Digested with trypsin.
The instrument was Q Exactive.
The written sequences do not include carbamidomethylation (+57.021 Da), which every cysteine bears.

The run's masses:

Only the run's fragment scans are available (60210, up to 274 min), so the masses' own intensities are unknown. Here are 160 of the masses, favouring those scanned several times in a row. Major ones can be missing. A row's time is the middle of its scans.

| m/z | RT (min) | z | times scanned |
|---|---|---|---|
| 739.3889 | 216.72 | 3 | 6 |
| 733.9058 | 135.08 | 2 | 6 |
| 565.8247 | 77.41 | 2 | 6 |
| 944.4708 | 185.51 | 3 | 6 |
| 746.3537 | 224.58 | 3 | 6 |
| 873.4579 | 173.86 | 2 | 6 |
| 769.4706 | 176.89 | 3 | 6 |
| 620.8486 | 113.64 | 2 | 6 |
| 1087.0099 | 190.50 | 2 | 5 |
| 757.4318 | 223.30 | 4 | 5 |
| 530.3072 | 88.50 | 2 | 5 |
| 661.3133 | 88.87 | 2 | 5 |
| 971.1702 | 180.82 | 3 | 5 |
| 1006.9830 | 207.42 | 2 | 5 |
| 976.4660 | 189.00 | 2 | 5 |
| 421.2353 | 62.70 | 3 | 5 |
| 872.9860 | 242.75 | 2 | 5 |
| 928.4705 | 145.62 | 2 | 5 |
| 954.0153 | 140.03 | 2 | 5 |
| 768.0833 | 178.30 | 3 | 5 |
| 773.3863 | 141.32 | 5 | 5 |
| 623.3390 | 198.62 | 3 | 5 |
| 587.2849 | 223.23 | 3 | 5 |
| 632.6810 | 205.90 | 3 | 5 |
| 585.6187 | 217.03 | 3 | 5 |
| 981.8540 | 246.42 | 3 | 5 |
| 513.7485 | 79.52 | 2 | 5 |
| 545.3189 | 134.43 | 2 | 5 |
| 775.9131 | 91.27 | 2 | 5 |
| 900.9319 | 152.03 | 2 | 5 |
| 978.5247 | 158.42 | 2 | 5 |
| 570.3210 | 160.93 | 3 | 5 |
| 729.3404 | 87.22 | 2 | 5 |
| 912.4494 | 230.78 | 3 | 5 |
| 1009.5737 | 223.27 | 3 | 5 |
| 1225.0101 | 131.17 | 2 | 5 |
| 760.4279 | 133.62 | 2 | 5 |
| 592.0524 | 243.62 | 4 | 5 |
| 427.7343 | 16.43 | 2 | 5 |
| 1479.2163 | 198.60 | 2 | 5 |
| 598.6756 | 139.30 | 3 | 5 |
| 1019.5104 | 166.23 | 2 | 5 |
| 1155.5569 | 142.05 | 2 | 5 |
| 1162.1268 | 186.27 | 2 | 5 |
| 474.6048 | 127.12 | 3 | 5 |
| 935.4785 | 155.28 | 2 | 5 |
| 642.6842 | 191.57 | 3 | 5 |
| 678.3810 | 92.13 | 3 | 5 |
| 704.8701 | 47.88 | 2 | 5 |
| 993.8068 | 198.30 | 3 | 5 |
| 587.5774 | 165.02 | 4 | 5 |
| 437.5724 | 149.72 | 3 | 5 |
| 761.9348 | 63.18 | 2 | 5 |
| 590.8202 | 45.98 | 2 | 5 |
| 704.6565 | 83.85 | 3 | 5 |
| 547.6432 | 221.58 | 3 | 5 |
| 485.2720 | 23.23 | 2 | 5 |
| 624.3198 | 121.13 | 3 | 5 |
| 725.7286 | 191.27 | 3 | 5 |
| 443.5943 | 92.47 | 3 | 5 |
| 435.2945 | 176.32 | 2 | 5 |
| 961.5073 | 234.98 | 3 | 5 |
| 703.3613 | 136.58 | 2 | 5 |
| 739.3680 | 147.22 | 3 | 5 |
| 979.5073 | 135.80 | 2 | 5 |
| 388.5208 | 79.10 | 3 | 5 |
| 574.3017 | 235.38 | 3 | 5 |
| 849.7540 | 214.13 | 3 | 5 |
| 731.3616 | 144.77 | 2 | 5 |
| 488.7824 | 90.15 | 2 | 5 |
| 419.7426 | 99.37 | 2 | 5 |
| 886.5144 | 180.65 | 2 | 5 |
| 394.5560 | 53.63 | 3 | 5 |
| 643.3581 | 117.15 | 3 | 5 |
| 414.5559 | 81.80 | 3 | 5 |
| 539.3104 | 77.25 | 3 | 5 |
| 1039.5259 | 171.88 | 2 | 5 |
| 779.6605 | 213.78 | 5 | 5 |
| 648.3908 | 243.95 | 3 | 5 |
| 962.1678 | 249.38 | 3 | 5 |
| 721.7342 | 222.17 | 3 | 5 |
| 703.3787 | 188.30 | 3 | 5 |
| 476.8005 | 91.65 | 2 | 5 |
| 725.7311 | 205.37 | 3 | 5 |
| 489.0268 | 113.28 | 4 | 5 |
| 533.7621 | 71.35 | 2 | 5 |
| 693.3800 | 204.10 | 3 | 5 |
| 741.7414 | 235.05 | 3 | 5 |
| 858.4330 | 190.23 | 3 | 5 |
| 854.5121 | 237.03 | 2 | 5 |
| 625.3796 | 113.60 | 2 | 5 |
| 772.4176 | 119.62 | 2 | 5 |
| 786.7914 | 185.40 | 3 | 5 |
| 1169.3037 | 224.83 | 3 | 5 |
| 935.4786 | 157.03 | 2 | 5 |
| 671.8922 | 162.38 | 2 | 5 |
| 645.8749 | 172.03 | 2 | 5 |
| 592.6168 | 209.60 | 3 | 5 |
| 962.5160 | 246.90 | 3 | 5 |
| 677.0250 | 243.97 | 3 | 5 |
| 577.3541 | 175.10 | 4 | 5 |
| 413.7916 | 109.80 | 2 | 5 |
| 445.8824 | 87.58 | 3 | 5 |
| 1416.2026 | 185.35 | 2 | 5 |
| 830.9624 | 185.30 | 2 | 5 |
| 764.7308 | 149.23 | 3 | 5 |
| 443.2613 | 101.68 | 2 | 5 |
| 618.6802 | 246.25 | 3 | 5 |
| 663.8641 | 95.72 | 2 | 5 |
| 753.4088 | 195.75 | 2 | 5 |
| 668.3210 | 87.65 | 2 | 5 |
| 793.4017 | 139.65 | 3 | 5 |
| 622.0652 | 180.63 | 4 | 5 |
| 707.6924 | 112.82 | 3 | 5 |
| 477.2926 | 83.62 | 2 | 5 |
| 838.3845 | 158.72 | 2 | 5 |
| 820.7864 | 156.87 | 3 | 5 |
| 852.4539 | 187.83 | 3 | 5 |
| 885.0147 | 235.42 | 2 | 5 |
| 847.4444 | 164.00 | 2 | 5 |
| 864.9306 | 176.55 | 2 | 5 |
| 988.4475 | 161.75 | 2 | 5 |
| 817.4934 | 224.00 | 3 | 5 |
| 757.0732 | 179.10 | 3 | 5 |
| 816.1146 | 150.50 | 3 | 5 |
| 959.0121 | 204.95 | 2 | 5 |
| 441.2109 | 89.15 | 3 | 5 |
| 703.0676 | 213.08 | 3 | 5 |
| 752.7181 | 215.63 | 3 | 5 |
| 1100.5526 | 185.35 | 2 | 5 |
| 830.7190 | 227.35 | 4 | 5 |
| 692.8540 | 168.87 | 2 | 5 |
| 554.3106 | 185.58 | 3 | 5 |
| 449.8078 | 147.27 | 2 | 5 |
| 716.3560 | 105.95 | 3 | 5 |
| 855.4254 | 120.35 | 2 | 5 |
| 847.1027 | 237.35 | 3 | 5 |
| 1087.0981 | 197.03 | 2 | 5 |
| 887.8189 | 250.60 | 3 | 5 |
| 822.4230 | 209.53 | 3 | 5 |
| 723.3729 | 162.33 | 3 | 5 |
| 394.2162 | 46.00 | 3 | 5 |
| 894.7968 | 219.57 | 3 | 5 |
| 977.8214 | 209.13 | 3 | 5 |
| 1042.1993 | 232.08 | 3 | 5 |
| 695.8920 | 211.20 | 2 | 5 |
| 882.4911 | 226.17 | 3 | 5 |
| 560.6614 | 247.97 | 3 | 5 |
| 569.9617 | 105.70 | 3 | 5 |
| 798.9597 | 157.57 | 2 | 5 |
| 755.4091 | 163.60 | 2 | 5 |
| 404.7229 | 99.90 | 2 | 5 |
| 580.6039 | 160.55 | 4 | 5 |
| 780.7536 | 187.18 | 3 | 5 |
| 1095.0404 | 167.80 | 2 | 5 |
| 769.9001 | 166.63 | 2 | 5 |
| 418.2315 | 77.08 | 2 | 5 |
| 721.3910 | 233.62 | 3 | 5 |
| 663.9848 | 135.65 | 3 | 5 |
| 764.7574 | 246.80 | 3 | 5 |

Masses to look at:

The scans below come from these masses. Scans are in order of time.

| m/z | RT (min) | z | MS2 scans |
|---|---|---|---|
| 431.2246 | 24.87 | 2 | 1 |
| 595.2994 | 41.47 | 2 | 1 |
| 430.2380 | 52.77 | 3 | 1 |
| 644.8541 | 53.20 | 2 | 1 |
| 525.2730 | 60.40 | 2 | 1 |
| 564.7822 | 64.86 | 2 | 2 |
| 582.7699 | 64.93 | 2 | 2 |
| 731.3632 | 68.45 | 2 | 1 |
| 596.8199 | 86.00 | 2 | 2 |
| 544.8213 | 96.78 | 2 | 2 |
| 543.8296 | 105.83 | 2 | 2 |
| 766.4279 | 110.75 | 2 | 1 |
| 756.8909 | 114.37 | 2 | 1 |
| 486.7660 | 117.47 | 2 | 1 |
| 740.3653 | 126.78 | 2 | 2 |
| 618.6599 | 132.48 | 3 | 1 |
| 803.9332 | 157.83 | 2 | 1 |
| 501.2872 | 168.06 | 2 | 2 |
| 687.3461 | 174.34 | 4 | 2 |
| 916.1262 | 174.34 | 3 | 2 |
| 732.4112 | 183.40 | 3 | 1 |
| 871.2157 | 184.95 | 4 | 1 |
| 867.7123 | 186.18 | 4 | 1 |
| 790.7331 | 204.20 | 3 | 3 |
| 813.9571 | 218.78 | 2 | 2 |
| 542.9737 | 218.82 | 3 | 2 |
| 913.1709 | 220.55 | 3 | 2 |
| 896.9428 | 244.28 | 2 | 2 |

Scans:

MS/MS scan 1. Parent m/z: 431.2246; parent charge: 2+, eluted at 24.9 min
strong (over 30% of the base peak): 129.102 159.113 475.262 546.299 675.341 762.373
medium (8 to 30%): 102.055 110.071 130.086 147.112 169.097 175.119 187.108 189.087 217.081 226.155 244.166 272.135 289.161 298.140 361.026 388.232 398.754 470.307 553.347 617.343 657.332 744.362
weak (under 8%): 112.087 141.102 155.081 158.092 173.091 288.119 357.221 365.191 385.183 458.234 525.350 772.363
Sequences that fit:
- VSEASVNR	firm, 99%
Annotation: imm(E) 102.06, imm(R-NH3) 112.09, y1-NH3 158.09, a2 159.11, b2-H2O 169.10, y1 175.12, b2 187.11, internal SE-CO 189.09, internal SE 217.08, y2-NH3 272.14, internal SEA 288.12, y2 289.16, b3-H2O 298.14, y3 388.23, y4-NH3 458.23, y4 475.26, y5 546.30, y6-H2O 657.33, y6 675.34, y7-H2O 744.36, y7 762.37

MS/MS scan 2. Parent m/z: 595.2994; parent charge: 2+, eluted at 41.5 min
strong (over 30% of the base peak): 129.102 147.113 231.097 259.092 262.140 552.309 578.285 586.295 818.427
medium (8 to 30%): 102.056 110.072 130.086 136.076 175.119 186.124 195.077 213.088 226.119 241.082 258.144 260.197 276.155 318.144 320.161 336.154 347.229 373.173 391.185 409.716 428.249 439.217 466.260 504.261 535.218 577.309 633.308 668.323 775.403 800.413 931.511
Sequences that fit: unassigned

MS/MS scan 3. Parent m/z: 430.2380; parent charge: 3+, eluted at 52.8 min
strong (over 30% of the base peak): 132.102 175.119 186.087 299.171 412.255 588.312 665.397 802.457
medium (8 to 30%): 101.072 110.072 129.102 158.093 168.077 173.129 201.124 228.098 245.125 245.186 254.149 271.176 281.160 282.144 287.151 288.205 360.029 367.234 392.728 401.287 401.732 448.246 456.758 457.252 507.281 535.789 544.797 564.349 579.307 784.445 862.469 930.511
Sequences that fit:
- ISGTQHTYILR	firm, 99%
Annotation: imm(Q) 101.07, imm(H) 110.07, y1-NH3 158.09, a2 173.13, y1 175.12, b2 201.12, y2-NH3 271.18, y2 288.21, y6-H2O^2 392.73, y3 401.29, y6^2 401.73, y7-H2O^2 456.76, y7-NH3^2 457.25, y8-H2O^2 507.28, y9-H2O^2 535.79, y9^2 544.80, y4 564.35, y10-H2O^2 579.31, y10^2 588.31, y5 665.40, y6-H2O 784.45, y6 802.46, y7 930.51

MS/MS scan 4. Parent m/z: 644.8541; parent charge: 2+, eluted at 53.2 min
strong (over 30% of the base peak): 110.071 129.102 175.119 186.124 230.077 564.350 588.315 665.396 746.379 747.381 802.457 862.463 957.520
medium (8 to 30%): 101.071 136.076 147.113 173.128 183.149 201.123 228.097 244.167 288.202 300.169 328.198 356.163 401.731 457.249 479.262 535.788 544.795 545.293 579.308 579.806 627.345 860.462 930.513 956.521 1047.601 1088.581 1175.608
The same neutral mass as scan 3, at another charge and at about the same time. The peaks in common include scan 3's y2, y4, y5, y6, y6^2, y7, y9^2 and y10^2.
Sequences that fit:
- ISGTQHTYILR	firm, 99%
Annotation: imm(Q) 101.07, imm(H) 110.07, imm(Y) 136.08, a2 173.13, y1 175.12, b2 201.12, y2 288.20, y6^2 401.73, y7-NH3^2 457.25, y9-H2O^2 535.79, y9^2 544.80, y9^2 iso1 545.29, y4 564.35, y10-H2O^2 579.31, y10^2 588.32, y5 665.40, y6 802.46, y7 930.51, y9 1088.58, y10 1175.61

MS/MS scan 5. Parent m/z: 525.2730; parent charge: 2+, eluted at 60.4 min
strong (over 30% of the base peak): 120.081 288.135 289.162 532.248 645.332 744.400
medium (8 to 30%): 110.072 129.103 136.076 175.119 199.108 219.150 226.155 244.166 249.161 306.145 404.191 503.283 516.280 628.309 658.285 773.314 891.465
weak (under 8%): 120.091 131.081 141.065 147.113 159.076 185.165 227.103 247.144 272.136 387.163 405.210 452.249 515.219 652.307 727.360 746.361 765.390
Sequences that fit:
- GTFVLQDNR	firm, 99%
Annotation: imm(F) 120.08, a2 131.08, b2-H2O 141.07, b2 159.08, y1 175.12, internal FV-CO 219.15, internal FV 247.14, y2-NH3 272.14, b3-H2O 288.14, y2 289.16, b3 306.15, y3-NH3 387.16, y3 404.19, b4 405.21, y4-NH3 515.22, y4 532.25, y5-NH3 628.31, y5 645.33, y6 744.40, y7 891.47

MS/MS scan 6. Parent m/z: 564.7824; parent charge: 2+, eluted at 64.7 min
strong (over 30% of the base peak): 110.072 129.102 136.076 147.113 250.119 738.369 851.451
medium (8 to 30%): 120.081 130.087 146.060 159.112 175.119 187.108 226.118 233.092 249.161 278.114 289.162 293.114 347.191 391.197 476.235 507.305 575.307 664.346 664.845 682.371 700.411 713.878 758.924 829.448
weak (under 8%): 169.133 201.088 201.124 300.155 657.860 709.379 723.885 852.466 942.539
Sequences that fit:
- NYIYVEAEK	firm, 99%
Annotation: y1-H2O 129.10, y1-NH3 130.09, imm(Y) 136.08, y1 147.11, internal EA 201.09, a2 250.12, b2 278.11, internal VEA 300.16, y3 347.19, b3 391.20, y4 476.24, y5 575.31, y6 738.37, y7 851.45

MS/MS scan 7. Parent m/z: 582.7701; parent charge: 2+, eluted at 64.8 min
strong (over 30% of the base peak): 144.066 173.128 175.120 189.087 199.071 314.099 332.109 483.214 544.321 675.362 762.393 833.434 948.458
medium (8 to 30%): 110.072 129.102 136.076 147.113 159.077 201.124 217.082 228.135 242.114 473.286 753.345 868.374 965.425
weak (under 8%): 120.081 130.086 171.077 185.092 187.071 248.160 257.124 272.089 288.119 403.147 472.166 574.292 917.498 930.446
Sequences that fit:
- DTDASMANALR	firm, 99%
Annotation: internal AS 159.08, y1 175.12, internal DA 187.07, a2 189.09, b2-H2O 199.07, b2 217.08, internal ANA 257.12, internal TDA 288.12, b3-H2O 314.10, b3 332.11, b4 403.15, b5-H2O 472.17, y4 473.29, y5 544.32, y6 675.36, y7 762.39, y8 833.43, y9-H2O 930.45, y9 948.46

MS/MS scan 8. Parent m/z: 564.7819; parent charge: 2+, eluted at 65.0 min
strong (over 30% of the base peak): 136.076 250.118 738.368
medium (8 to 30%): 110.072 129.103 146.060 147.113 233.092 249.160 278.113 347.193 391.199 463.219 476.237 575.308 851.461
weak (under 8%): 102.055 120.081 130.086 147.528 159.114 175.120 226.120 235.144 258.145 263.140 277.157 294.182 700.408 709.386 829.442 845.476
Same precursor as scan 6 and at about the same time. The peaks in common include that scan's b2, b3, y1, y3, y4, y5, y6 and y7.
Sequences that fit:
- NYIYVEAEK	firm, 99%
Annotation: imm(E) 102.06, y1-H2O 129.10, y1-NH3 130.09, imm(Y) 136.08, y1 147.11, internal YV-CO 235.14, internal YI-CO 249.16, a2 250.12, y2-H2O 258.15, internal YV 263.14, internal YI 277.16, b2 278.11, y3 347.19, b3 391.20, internal YVEA 463.22, y4 476.24, y5 575.31, y6 738.37, y7 851.46

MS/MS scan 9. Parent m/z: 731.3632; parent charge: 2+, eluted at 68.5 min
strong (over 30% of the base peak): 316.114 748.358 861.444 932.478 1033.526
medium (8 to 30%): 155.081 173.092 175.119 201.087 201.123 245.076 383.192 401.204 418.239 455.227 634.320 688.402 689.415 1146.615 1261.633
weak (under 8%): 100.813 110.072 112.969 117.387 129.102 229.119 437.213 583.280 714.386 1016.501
Sequences that fit:
- AEDITAVNSESAVR	good, 90%
Annotation: a2 173.09, y1 175.12, b2 201.09, internal DI-CO 201.12, internal DI 229.12, internal ED 245.08, b3 316.11, internal DITA 401.20, b6-H2O 583.28, y8 861.44, y9 932.48, y10-NH3 1016.50, y10 1033.53, y11 1146.62, y12 1261.63

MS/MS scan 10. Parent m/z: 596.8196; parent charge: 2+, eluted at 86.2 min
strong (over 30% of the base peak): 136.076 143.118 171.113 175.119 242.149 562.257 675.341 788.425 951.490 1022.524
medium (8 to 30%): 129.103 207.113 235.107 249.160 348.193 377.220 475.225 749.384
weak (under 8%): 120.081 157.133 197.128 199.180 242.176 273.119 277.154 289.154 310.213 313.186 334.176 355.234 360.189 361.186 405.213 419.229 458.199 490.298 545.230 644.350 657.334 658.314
Sequences that fit:
- AVAYLLSNADR	firm, 99%
Annotation: imm(Y) 136.08, a2 143.12, b2 171.11, y1 175.12, internal AY-CO 207.11, internal AY 235.11, b3 242.15, internal YL-CO 249.16, y2-NH3 273.12, internal YL 277.15, internal VAY 334.18, internal AYL 348.19, y3 361.19, a4 377.22, b4 405.21, y4-NH3 458.20, y4 475.23, y5-NH3 545.23, y5 562.26, y6-H2O 657.33, y6-NH3 658.31, y6 675.34, y7 788.43, y8 951.49, y9 1022.52

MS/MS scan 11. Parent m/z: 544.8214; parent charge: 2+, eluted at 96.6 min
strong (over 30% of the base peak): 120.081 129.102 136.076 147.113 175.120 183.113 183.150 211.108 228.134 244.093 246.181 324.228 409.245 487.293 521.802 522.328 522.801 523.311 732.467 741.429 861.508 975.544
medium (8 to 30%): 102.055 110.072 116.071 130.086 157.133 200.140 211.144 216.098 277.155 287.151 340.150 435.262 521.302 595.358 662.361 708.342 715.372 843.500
Sequences that fit:
- INEPILYVK	firm, 99%
Annotation: imm(E) 102.06, y1-H2O 129.10, y1-NH3 130.09, imm(Y) 136.08, y1 147.11, internal PI-CO 183.15, a2 200.14, b2-NH3 211.11, internal PI 211.14, internal NE-CO 216.10, b2 228.13, internal NE 244.09, y2 246.18, internal LY 277.16, internal PIL 324.23, b3-NH3 340.15, y3 409.25, internal PILY 487.29, y4 522.33, y6 732.47, y7-H2O 843.50, y7 861.51, y8 975.54

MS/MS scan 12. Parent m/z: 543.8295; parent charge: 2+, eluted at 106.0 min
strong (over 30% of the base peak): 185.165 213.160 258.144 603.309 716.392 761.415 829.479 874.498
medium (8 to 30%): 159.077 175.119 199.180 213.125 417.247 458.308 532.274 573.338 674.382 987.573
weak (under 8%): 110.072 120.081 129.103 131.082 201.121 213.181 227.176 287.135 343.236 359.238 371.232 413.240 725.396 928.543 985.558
Sequences that fit:
- VLISTDVLAR	firm, 99%
Annotation: y1 175.12, a2 185.17, internal LI-CO 199.18, internal IS 201.12, b2 213.16, internal LI 227.18, y3 359.24, y4 458.31, y5 573.34, y6 674.38, y7 761.42, y8 874.50, y9 987.57

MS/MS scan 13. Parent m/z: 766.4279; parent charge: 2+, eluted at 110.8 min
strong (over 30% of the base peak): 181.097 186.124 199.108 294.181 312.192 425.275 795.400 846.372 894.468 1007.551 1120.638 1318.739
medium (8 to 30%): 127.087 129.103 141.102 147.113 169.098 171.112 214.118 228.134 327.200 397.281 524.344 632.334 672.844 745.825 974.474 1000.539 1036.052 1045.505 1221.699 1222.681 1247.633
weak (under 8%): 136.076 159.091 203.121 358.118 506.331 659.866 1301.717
Sequences that fit:
- NVPTILVYNNSAVK	firm, 99%
Annotation: y1-H2O 129.10, imm(Y) 136.08, y1 147.11, internal AV 171.11, internal PT-H2O 181.10, a2 186.12, internal PT 199.11, b2 214.12, internal PTI-H2O 294.18, internal PTI 312.19, internal PTIL 425.28, internal PTILV 524.34, y6 632.33, y12^2 659.87, y7 795.40, y8 894.47, y9 1007.55, y10 1120.64, y12-NH3 1301.72, y12 1318.74

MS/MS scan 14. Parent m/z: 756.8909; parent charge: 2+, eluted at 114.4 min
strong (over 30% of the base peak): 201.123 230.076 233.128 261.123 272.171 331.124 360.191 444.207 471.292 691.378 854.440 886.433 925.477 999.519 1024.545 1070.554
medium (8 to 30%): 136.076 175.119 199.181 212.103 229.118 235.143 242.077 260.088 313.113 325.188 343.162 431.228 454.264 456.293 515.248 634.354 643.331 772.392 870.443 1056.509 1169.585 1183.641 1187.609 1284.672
Sequences that fit:
- VEPYVAYGYPNLK	firm, 99%
Annotation: imm(Y) 136.08, a2 201.12, b2 229.12, internal PNL 325.19, internal PYV 360.19, internal PYVA 431.23, y4-NH3 454.26, y4 471.29, y5 634.35, y6 691.38, y7 854.44, y8 925.48, y9 1024.55, y10 1187.61, y11 1284.67

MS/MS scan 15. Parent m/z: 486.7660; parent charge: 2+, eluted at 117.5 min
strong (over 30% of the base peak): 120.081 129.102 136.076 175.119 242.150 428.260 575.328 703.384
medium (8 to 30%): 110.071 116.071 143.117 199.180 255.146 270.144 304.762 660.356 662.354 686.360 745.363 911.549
Sequences that fit: not identified

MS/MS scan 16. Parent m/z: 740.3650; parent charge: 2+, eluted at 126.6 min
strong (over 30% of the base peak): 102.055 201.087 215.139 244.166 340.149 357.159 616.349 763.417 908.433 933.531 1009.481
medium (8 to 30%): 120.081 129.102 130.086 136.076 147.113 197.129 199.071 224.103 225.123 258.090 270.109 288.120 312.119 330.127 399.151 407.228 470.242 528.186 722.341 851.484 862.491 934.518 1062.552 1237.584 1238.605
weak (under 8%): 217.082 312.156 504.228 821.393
Sequences that fit:
- ELDLTSVAEDYPK	firm, 99%
Annotation: a1 102.06, y1-H2O 129.10, y1-NH3 130.09, imm(Y) 136.08, y1 147.11, a2 215.14, b2-H2O 225.12, y2 244.17, b3-H2O 340.15, y3 407.23, y6 722.34, y7 821.39, y8 908.43, y9 1009.48, y11 1237.58

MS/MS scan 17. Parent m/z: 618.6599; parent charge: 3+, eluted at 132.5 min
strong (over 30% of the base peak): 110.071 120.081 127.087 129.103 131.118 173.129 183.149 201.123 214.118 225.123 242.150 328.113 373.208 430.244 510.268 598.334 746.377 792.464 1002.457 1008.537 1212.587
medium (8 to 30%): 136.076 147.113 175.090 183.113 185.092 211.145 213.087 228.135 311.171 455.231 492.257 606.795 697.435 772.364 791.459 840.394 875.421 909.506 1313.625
Sequences that fit:
- LQSIVTPLTEFDHPEK	firm, 99%
Annotation: imm(H) 110.07, imm(F) 120.08, y1-H2O 129.10, y1 147.11, b2-NH3 225.12, b2 242.15, b3-H2O 311.17, y3 373.21, y4-H2O 492.26, y4 510.27, y10^2 606.80, y6 772.36, y8 1002.46, y10 1212.59, y11 1313.63

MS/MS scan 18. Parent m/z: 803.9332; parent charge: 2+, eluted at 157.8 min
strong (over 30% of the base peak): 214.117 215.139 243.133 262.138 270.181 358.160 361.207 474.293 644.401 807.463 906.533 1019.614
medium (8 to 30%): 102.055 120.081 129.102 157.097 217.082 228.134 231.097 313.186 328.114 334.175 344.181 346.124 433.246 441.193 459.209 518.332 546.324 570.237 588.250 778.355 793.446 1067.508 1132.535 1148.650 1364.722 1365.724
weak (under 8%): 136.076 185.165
Sequences that fit:
- LEDTELVYGIIVDK	firm, 99%
Annotation: imm(E) 102.06, y1-H2O 129.10, imm(Y) 136.08, a2 215.14, internal DT 217.08, internal TE 231.10, b2 243.13, y2 262.14, internal EDT-H2O 328.11, internal YGI 334.18, y3-NH3 344.18, internal EDT 346.12, b3 358.16, y3 361.21, internal LVYG 433.25, b4-H2O 441.19, b4 459.21, y4 474.29, b5-H2O 570.24, b5 588.25, y6 644.40, y7 807.46, y8 906.53, y9 1019.61, y10 1148.65, y12 1364.72, y12 iso1 1365.72

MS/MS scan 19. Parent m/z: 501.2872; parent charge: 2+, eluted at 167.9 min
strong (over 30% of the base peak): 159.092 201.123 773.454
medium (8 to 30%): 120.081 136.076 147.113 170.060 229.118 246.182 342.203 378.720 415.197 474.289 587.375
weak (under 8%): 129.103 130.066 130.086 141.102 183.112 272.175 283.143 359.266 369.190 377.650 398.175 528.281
Sequences that fit:
- EVWLDLVK	firm, 99%
Annotation: y1-H2O 129.10, y1-NH3 130.09, y1 147.11, imm(W) 159.09, a2 201.12, b2 229.12, y2 246.18, internal LDL 342.20, y3 359.27, y6-NH3^2 378.72, b3 415.20, y4 474.29, b4 528.28, y5 587.38, y6 773.45

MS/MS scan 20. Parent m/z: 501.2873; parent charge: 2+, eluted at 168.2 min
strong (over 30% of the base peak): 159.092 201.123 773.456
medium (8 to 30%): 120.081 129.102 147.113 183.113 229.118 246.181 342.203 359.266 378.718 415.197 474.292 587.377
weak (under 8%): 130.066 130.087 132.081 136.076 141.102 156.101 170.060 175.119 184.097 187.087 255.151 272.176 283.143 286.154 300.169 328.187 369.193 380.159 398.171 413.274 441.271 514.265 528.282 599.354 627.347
Same precursor as scan 19 and at about the same time. Recurring here: that scan's b3, b4, y1, y2, y3, y4, y5 and y6.
Sequences that fit:
- EVWLDLVK	firm, 99%
Annotation: y1-H2O 129.10, y1-NH3 130.09, y1 147.11, imm(W) 159.09, a2 201.12, b2 229.12, y2 246.18, internal WL-CO 272.18, internal VW 286.15, internal WL 300.17, internal DLV 328.19, internal LDL 342.20, y3 359.27, y6-NH3^2 378.72, b3 415.20, internal LDLV 441.27, y4 474.29, internal VWLD 514.27, b4 528.28, y5 587.38, y6 773.46

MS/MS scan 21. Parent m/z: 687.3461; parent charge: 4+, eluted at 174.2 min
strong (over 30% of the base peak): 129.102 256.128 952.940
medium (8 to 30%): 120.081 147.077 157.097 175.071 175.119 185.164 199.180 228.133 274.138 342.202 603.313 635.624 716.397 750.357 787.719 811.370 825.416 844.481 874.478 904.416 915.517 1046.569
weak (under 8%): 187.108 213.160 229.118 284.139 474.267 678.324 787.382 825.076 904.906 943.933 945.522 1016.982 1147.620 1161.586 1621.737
Sequences that fit:
- SSVLLDVKPWDDETDMAKLEEAVR	firm, 99%
Annotation: a2 147.08, b2 175.07, y1 175.12, internal VL-CO 185.16, internal SV 187.11, internal VL 213.16, internal LD 229.12, b3-H2O 256.13, b3 274.14, internal PW 284.14, internal LLD 342.20, y4 474.27, y5 603.31, y16^3 635.62, y17^3 678.32, y6 716.40, y20^3 787.38, y20^3 iso1 787.72, y14^2 811.37, b22^3 825.08, b22^3 iso1 825.42, y7 844.48, y15^2 904.42, y8 915.52, y16-H2O^2 943.93, y16^2 952.94, y17^2 1016.98, y9 1046.57, y10 1161.59, y14 1621.74

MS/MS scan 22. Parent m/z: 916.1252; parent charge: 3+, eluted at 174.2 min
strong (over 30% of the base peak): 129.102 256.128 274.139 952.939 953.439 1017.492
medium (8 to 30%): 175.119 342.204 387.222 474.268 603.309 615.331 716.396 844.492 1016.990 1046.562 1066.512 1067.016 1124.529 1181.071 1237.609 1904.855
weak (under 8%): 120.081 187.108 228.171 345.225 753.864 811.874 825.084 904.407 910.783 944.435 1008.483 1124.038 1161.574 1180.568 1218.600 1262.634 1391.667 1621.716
The same neutral mass as scan 21, at another charge and at about the same time. Recurring here: that scan's y6, y7, y9, y10, y14, y15^2, y16^2 and y17^2.
Sequences that fit:
- SSVLLDVKPWDDETDMAKLEEAVR	firm, 99%
Annotation: y1 175.12, internal SV 187.11, internal VK 228.17, b3-H2O 256.13, b3 274.14, internal LLD 342.20, y3 345.23, b4 387.22, y4 474.27, y5 603.31, b6 615.33, y6 716.40, y13^2 753.86, y21^3 825.08, y7 844.49, y15^2 904.41, y16-NH3^2 944.44, y16^2 952.94, y16^2 iso1 953.44, y17-NH3^2 1008.48, y17^2 1016.99, y17^2 iso1 1017.49, y9 1046.56, y18^2 1066.51, y18^2 iso1 1067.02, y19^2 1124.04, y10 1161.57, y20^2 1180.57, y20^2 iso1 1181.07, y11 1262.63, y12 1391.67, y14 1621.72, y16 1904.86

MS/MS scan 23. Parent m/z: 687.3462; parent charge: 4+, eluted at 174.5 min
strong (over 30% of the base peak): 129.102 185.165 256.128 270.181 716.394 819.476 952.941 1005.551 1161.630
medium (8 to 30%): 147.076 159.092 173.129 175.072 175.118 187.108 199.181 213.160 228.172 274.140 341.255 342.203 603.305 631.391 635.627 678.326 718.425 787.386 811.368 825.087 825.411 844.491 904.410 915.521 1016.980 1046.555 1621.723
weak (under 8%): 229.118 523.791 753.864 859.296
Same precursor as scan 21 and at about the same time. The peaks in common include that scan's y14, y14^2, y15^2, y16^2, y16^3, y17^2, y17^3 and y20^3.
Sequences that fit:
- SSVLLDVKPWDDETDMAKLEEAVR	firm, 99%
Annotation: a2 147.08, imm(W) 159.09, b2 175.07, y1 175.12, internal VL-CO 185.17, internal SV 187.11, internal VL 213.16, internal VK 228.17, internal LD 229.12, b3-H2O 256.13, b3 274.14, internal LLD 342.20, y9^2 523.79, y5 603.31, y16^3 635.63, y17^3 678.33, y6 716.39, y13^2 753.86, y20^3 787.39, y14^2 811.37, y21^3 825.09, y7 844.49, y15^2 904.41, y8 915.52, y16^2 952.94, y17^2 1016.98, y9 1046.56, y14 1621.72

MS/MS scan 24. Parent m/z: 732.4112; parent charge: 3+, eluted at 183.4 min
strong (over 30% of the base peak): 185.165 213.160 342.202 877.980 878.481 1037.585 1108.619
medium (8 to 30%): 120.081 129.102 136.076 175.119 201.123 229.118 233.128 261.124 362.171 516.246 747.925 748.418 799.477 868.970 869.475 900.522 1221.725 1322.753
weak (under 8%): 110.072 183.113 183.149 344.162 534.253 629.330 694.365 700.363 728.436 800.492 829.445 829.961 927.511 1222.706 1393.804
Sequences that fit:
- LVEVPYTATLAHTANALLAAR	firm, 99%
Annotation: imm(H) 110.07, imm(Y) 136.08, y1 175.12, a2 185.17, internal VE-CO 201.12, b2 213.16, internal VE 229.12, internal PY-CO 233.13, internal PY 261.12, b3 342.20, internal PYT-H2O 344.16, internal PYT 362.17, internal PYTAT 534.25, y7 728.44, y15^2 747.93, y8 799.48, y16^2 829.45, y17-H2O^2 868.97, y17-NH3^2 869.48, y17^2 877.98, y17^2 iso1 878.48, y9 900.52, y18^2 927.51, y10 1037.59, y11 1108.62, y13 1322.75, y14 1393.80

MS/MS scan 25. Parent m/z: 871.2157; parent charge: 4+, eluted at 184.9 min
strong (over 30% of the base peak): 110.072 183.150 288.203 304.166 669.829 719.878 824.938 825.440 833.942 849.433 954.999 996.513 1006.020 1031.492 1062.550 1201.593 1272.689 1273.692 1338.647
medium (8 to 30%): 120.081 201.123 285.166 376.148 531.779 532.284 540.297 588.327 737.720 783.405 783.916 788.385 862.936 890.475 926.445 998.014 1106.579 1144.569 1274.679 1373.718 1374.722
Sequences that fit:
- RQPVGPKPGFMVE(me)GATLETVTPIPYDVVNDLK	speculative, 25%
- RQPVGPK(me)PGFMVEGATLETVTPIPYDVVNDLK	speculative, 10%
Annotation, assuming the first: imm(F) 120.08, b2 285.17, internal PYD 376.15, y9^2 531.78, y5 588.33, b15^2 783.41, b16-H2O^2 824.94, b16-NH3^2 825.44, b16^2 833.94, b17^2 890.48, b18^2 955.00, b19-H2O^2 996.51, y9 1062.55, y11 1272.69, y11 iso1 1273.69, y12 1373.72, y12 iso1 1374.72

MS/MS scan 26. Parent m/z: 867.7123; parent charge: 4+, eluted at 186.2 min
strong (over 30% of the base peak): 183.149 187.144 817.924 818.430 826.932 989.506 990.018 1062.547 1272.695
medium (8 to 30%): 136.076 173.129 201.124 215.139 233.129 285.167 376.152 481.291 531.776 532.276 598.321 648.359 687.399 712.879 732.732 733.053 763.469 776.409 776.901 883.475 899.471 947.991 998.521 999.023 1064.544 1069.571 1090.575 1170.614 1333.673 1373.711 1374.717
Sequences that fit:
- RQPVGPKPGFMVEGATLETVTPIPYDVVNDLK	good, 90%
Annotation: imm(Y) 136.08, internal TV-CO 173.13, internal TL-CO 187.14, internal TV 201.12, internal TL 215.14, b2 285.17, internal PYD 376.15, b4 481.29, y9^2 531.78, y9^2 iso1 532.28, b11^2 598.32, y6 687.40, b21^3 732.73, b7 763.47, b15^2 776.41, b16-H2O^2 817.92, b16-NH3^2 818.43, b16^2 826.93, b17^2 883.48, y16-H2O^2 899.47, b18^2 947.99, b19-H2O^2 989.51, b19-NH3^2 990.02, b19^2 998.52, b19^2 iso1 999.02, y9 1062.55, y11 1272.70, y12 1373.71, y12 iso1 1374.72

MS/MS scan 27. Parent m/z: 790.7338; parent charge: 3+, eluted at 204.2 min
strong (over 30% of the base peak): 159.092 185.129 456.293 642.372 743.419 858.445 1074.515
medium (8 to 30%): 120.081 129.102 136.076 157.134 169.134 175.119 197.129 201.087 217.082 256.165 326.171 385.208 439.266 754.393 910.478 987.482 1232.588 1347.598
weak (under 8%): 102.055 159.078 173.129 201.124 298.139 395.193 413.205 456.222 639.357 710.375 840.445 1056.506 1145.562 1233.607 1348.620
Sequences that fit:
- ALAEPVEALLDSASEETWPAIR via the M+2 peak	good, 90%
Annotation: imm(E) 102.06, a2 157.13, internal SA 159.08, imm(W) 159.09, internal PV-CO 169.13, y1 175.12, b2 185.13, internal PV 197.13, internal AE 201.09, internal SE 217.08, b3 256.17, internal AEP 298.14, internal EPV 326.17, b4 385.21, y4-NH3 439.27, internal TWPA 456.22, y4 456.29, y5 642.37, b7 710.38, y6 743.42

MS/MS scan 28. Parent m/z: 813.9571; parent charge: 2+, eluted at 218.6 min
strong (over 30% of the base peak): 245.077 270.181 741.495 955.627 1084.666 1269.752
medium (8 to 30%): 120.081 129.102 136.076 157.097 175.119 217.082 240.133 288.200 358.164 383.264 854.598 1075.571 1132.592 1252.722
Sequences that fit:
- DELGQETLLNLLLR	firm, 99%
Annotation: y1 175.12, a2 217.08, b2 245.08, y2 288.20, b3 358.16, y6 741.50, y7 854.60, y8 955.63, y9 1084.67, y11-NH3 1252.72, y11 1269.75

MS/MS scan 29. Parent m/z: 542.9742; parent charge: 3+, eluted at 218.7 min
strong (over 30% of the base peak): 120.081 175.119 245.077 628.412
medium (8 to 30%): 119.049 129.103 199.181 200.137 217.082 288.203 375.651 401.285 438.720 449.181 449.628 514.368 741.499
The same neutral mass as scan 28, in a different charge state and at about the same time. Shared peaks include that scan's b2, y1, y2 and y6.
Sequences that fit:
- DELGQETLLNLLLR	firm, 99%
Annotation: y1 175.12, a2 217.08, b2 245.08, y2 288.20, y3 401.29, y4 514.37, y5 628.41, y6 741.50

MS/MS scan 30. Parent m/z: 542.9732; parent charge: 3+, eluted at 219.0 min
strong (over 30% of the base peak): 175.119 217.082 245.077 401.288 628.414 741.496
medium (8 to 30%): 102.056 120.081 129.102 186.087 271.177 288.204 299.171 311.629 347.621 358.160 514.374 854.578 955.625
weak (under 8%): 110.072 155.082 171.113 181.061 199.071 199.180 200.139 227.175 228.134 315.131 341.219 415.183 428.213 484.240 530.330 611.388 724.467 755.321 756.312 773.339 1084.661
Same neutral mass as scan 28, at another charge and at about the same time. Shared peaks include scan 28's b2, b3, y1, y2, y6, y7, y8 and y9.
Sequences that fit:
- DELGQETLLNLLLR	firm, 99%
Annotation: imm(E) 102.06, internal LG 171.11, y1 175.12, internal GQ 186.09, internal LL-CO 199.18, internal LN-CO 200.14, a2 217.08, internal LL 227.18, internal LN 228.13, b2 245.08, y2-NH3 271.18, y2 288.20, internal LGQ 299.17, internal GQE 315.13, internal LLN 341.22, b3 358.16, y3 401.29, b4 415.18, internal ELGQ 428.21, y4 514.37, y5-NH3 611.39, y5 628.41, y6-NH3 724.47, y6 741.50, b7-H2O 755.32, b7-NH3 756.31, b7 773.34, y7 854.58, y8 955.63, y9 1084.66

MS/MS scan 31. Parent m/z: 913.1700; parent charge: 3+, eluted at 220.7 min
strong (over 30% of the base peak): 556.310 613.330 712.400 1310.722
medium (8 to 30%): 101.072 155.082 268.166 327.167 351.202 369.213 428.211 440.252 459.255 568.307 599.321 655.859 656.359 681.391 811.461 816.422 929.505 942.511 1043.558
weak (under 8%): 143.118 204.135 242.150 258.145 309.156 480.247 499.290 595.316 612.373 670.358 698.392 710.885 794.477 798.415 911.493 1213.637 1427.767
Sequences that fit:
- FTPTQIGAIISGIQPGLTMVVGPPGTGK	good, 90%
Annotation: imm(Q) 101.07, internal PG 155.08, y2 204.14, internal QI 242.15, internal ISG 258.15, internal PGL 268.17, internal GPPG 309.16, internal PTQ 327.17, internal VGPP 351.20, internal PGLT 369.21, internal TPTQ 428.21, internal PTQI 440.25, y5 459.26, y6 556.31, internal PTQIGA 568.31, y7-H2O 595.32, internal PGLTMV 599.32, y7 613.33, y14^2 655.86, y14^2 iso1 656.36, b6-H2O 670.36, y15-H2O^2 710.89, y8 712.40, b8-H2O 798.42, y9 811.46, b8 816.42, b9-H2O 911.49, b9 929.51, y10 942.51, y11 1043.56, y13 1213.64, y14 1310.72, b14 1427.77

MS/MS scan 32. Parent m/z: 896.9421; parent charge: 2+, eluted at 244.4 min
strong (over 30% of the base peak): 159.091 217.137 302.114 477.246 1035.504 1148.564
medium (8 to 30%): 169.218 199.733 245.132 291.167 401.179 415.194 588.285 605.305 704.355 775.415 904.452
Sequences that fit:
- MLWDVLMEAVQWSGK	firm, 99%
Annotation: imm(W) 159.09, a2 217.14, b2 245.13, y3 291.17, internal WD 302.11, y4 477.25, y5 605.31, y7 775.42, y8 904.45

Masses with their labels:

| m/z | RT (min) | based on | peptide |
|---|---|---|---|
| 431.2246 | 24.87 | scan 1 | VSEASVNR |
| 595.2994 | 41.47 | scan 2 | unknown |
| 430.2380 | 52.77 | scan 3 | ISGTQHTYILR |
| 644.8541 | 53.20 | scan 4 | ISGTQHTYILR |
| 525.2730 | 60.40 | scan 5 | GTFVLQDNR |
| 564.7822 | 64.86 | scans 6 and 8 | NYIYVEAEK |
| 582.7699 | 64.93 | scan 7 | DTDASMANALR |
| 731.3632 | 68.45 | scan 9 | AEDITAVNSESAVR |
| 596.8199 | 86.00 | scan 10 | AVAYLLSNADR |
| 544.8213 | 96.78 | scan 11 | INEPILYVK |
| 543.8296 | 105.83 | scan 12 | VLISTDVLAR |
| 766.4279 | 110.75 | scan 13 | NVPTILVYNNSAVK |
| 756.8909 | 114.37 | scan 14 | VEPYVAYGYPNLK |
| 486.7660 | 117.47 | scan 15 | unknown |
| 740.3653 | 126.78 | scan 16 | ELDLTSVAEDYPK |
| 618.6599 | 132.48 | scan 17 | LQSIVTPLTEFDHPEK |
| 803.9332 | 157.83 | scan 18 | LEDTELVYGIIVDK |
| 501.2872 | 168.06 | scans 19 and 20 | EVWLDLVK |
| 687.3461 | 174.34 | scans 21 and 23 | SSVLLDVKPWDDETDMAKLEEAVR |
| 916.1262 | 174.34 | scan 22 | SSVLLDVKPWDDETDMAKLEEAVR |
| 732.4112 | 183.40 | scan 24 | LVEVPYTATLAHTANALLAAR |
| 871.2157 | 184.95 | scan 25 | RQPVGPKPGFMVE(me)GATLETVTPIPYDVVNDLK (only a guess) |
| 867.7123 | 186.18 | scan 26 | RQPVGPKPGFMVEGATLETVTPIPYDVVNDLK |
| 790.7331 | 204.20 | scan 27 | ALAEPVEALLDSASEETWPAIR via the M+2 peak |
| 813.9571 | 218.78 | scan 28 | DELGQETLLNLLLR |
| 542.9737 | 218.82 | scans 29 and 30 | DELGQETLLNLLLR |
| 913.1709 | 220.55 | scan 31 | FTPTQIGAIISGIQPGLTMVVGPPGTGK |
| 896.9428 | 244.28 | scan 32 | MLWDVLMEAVQWSGK |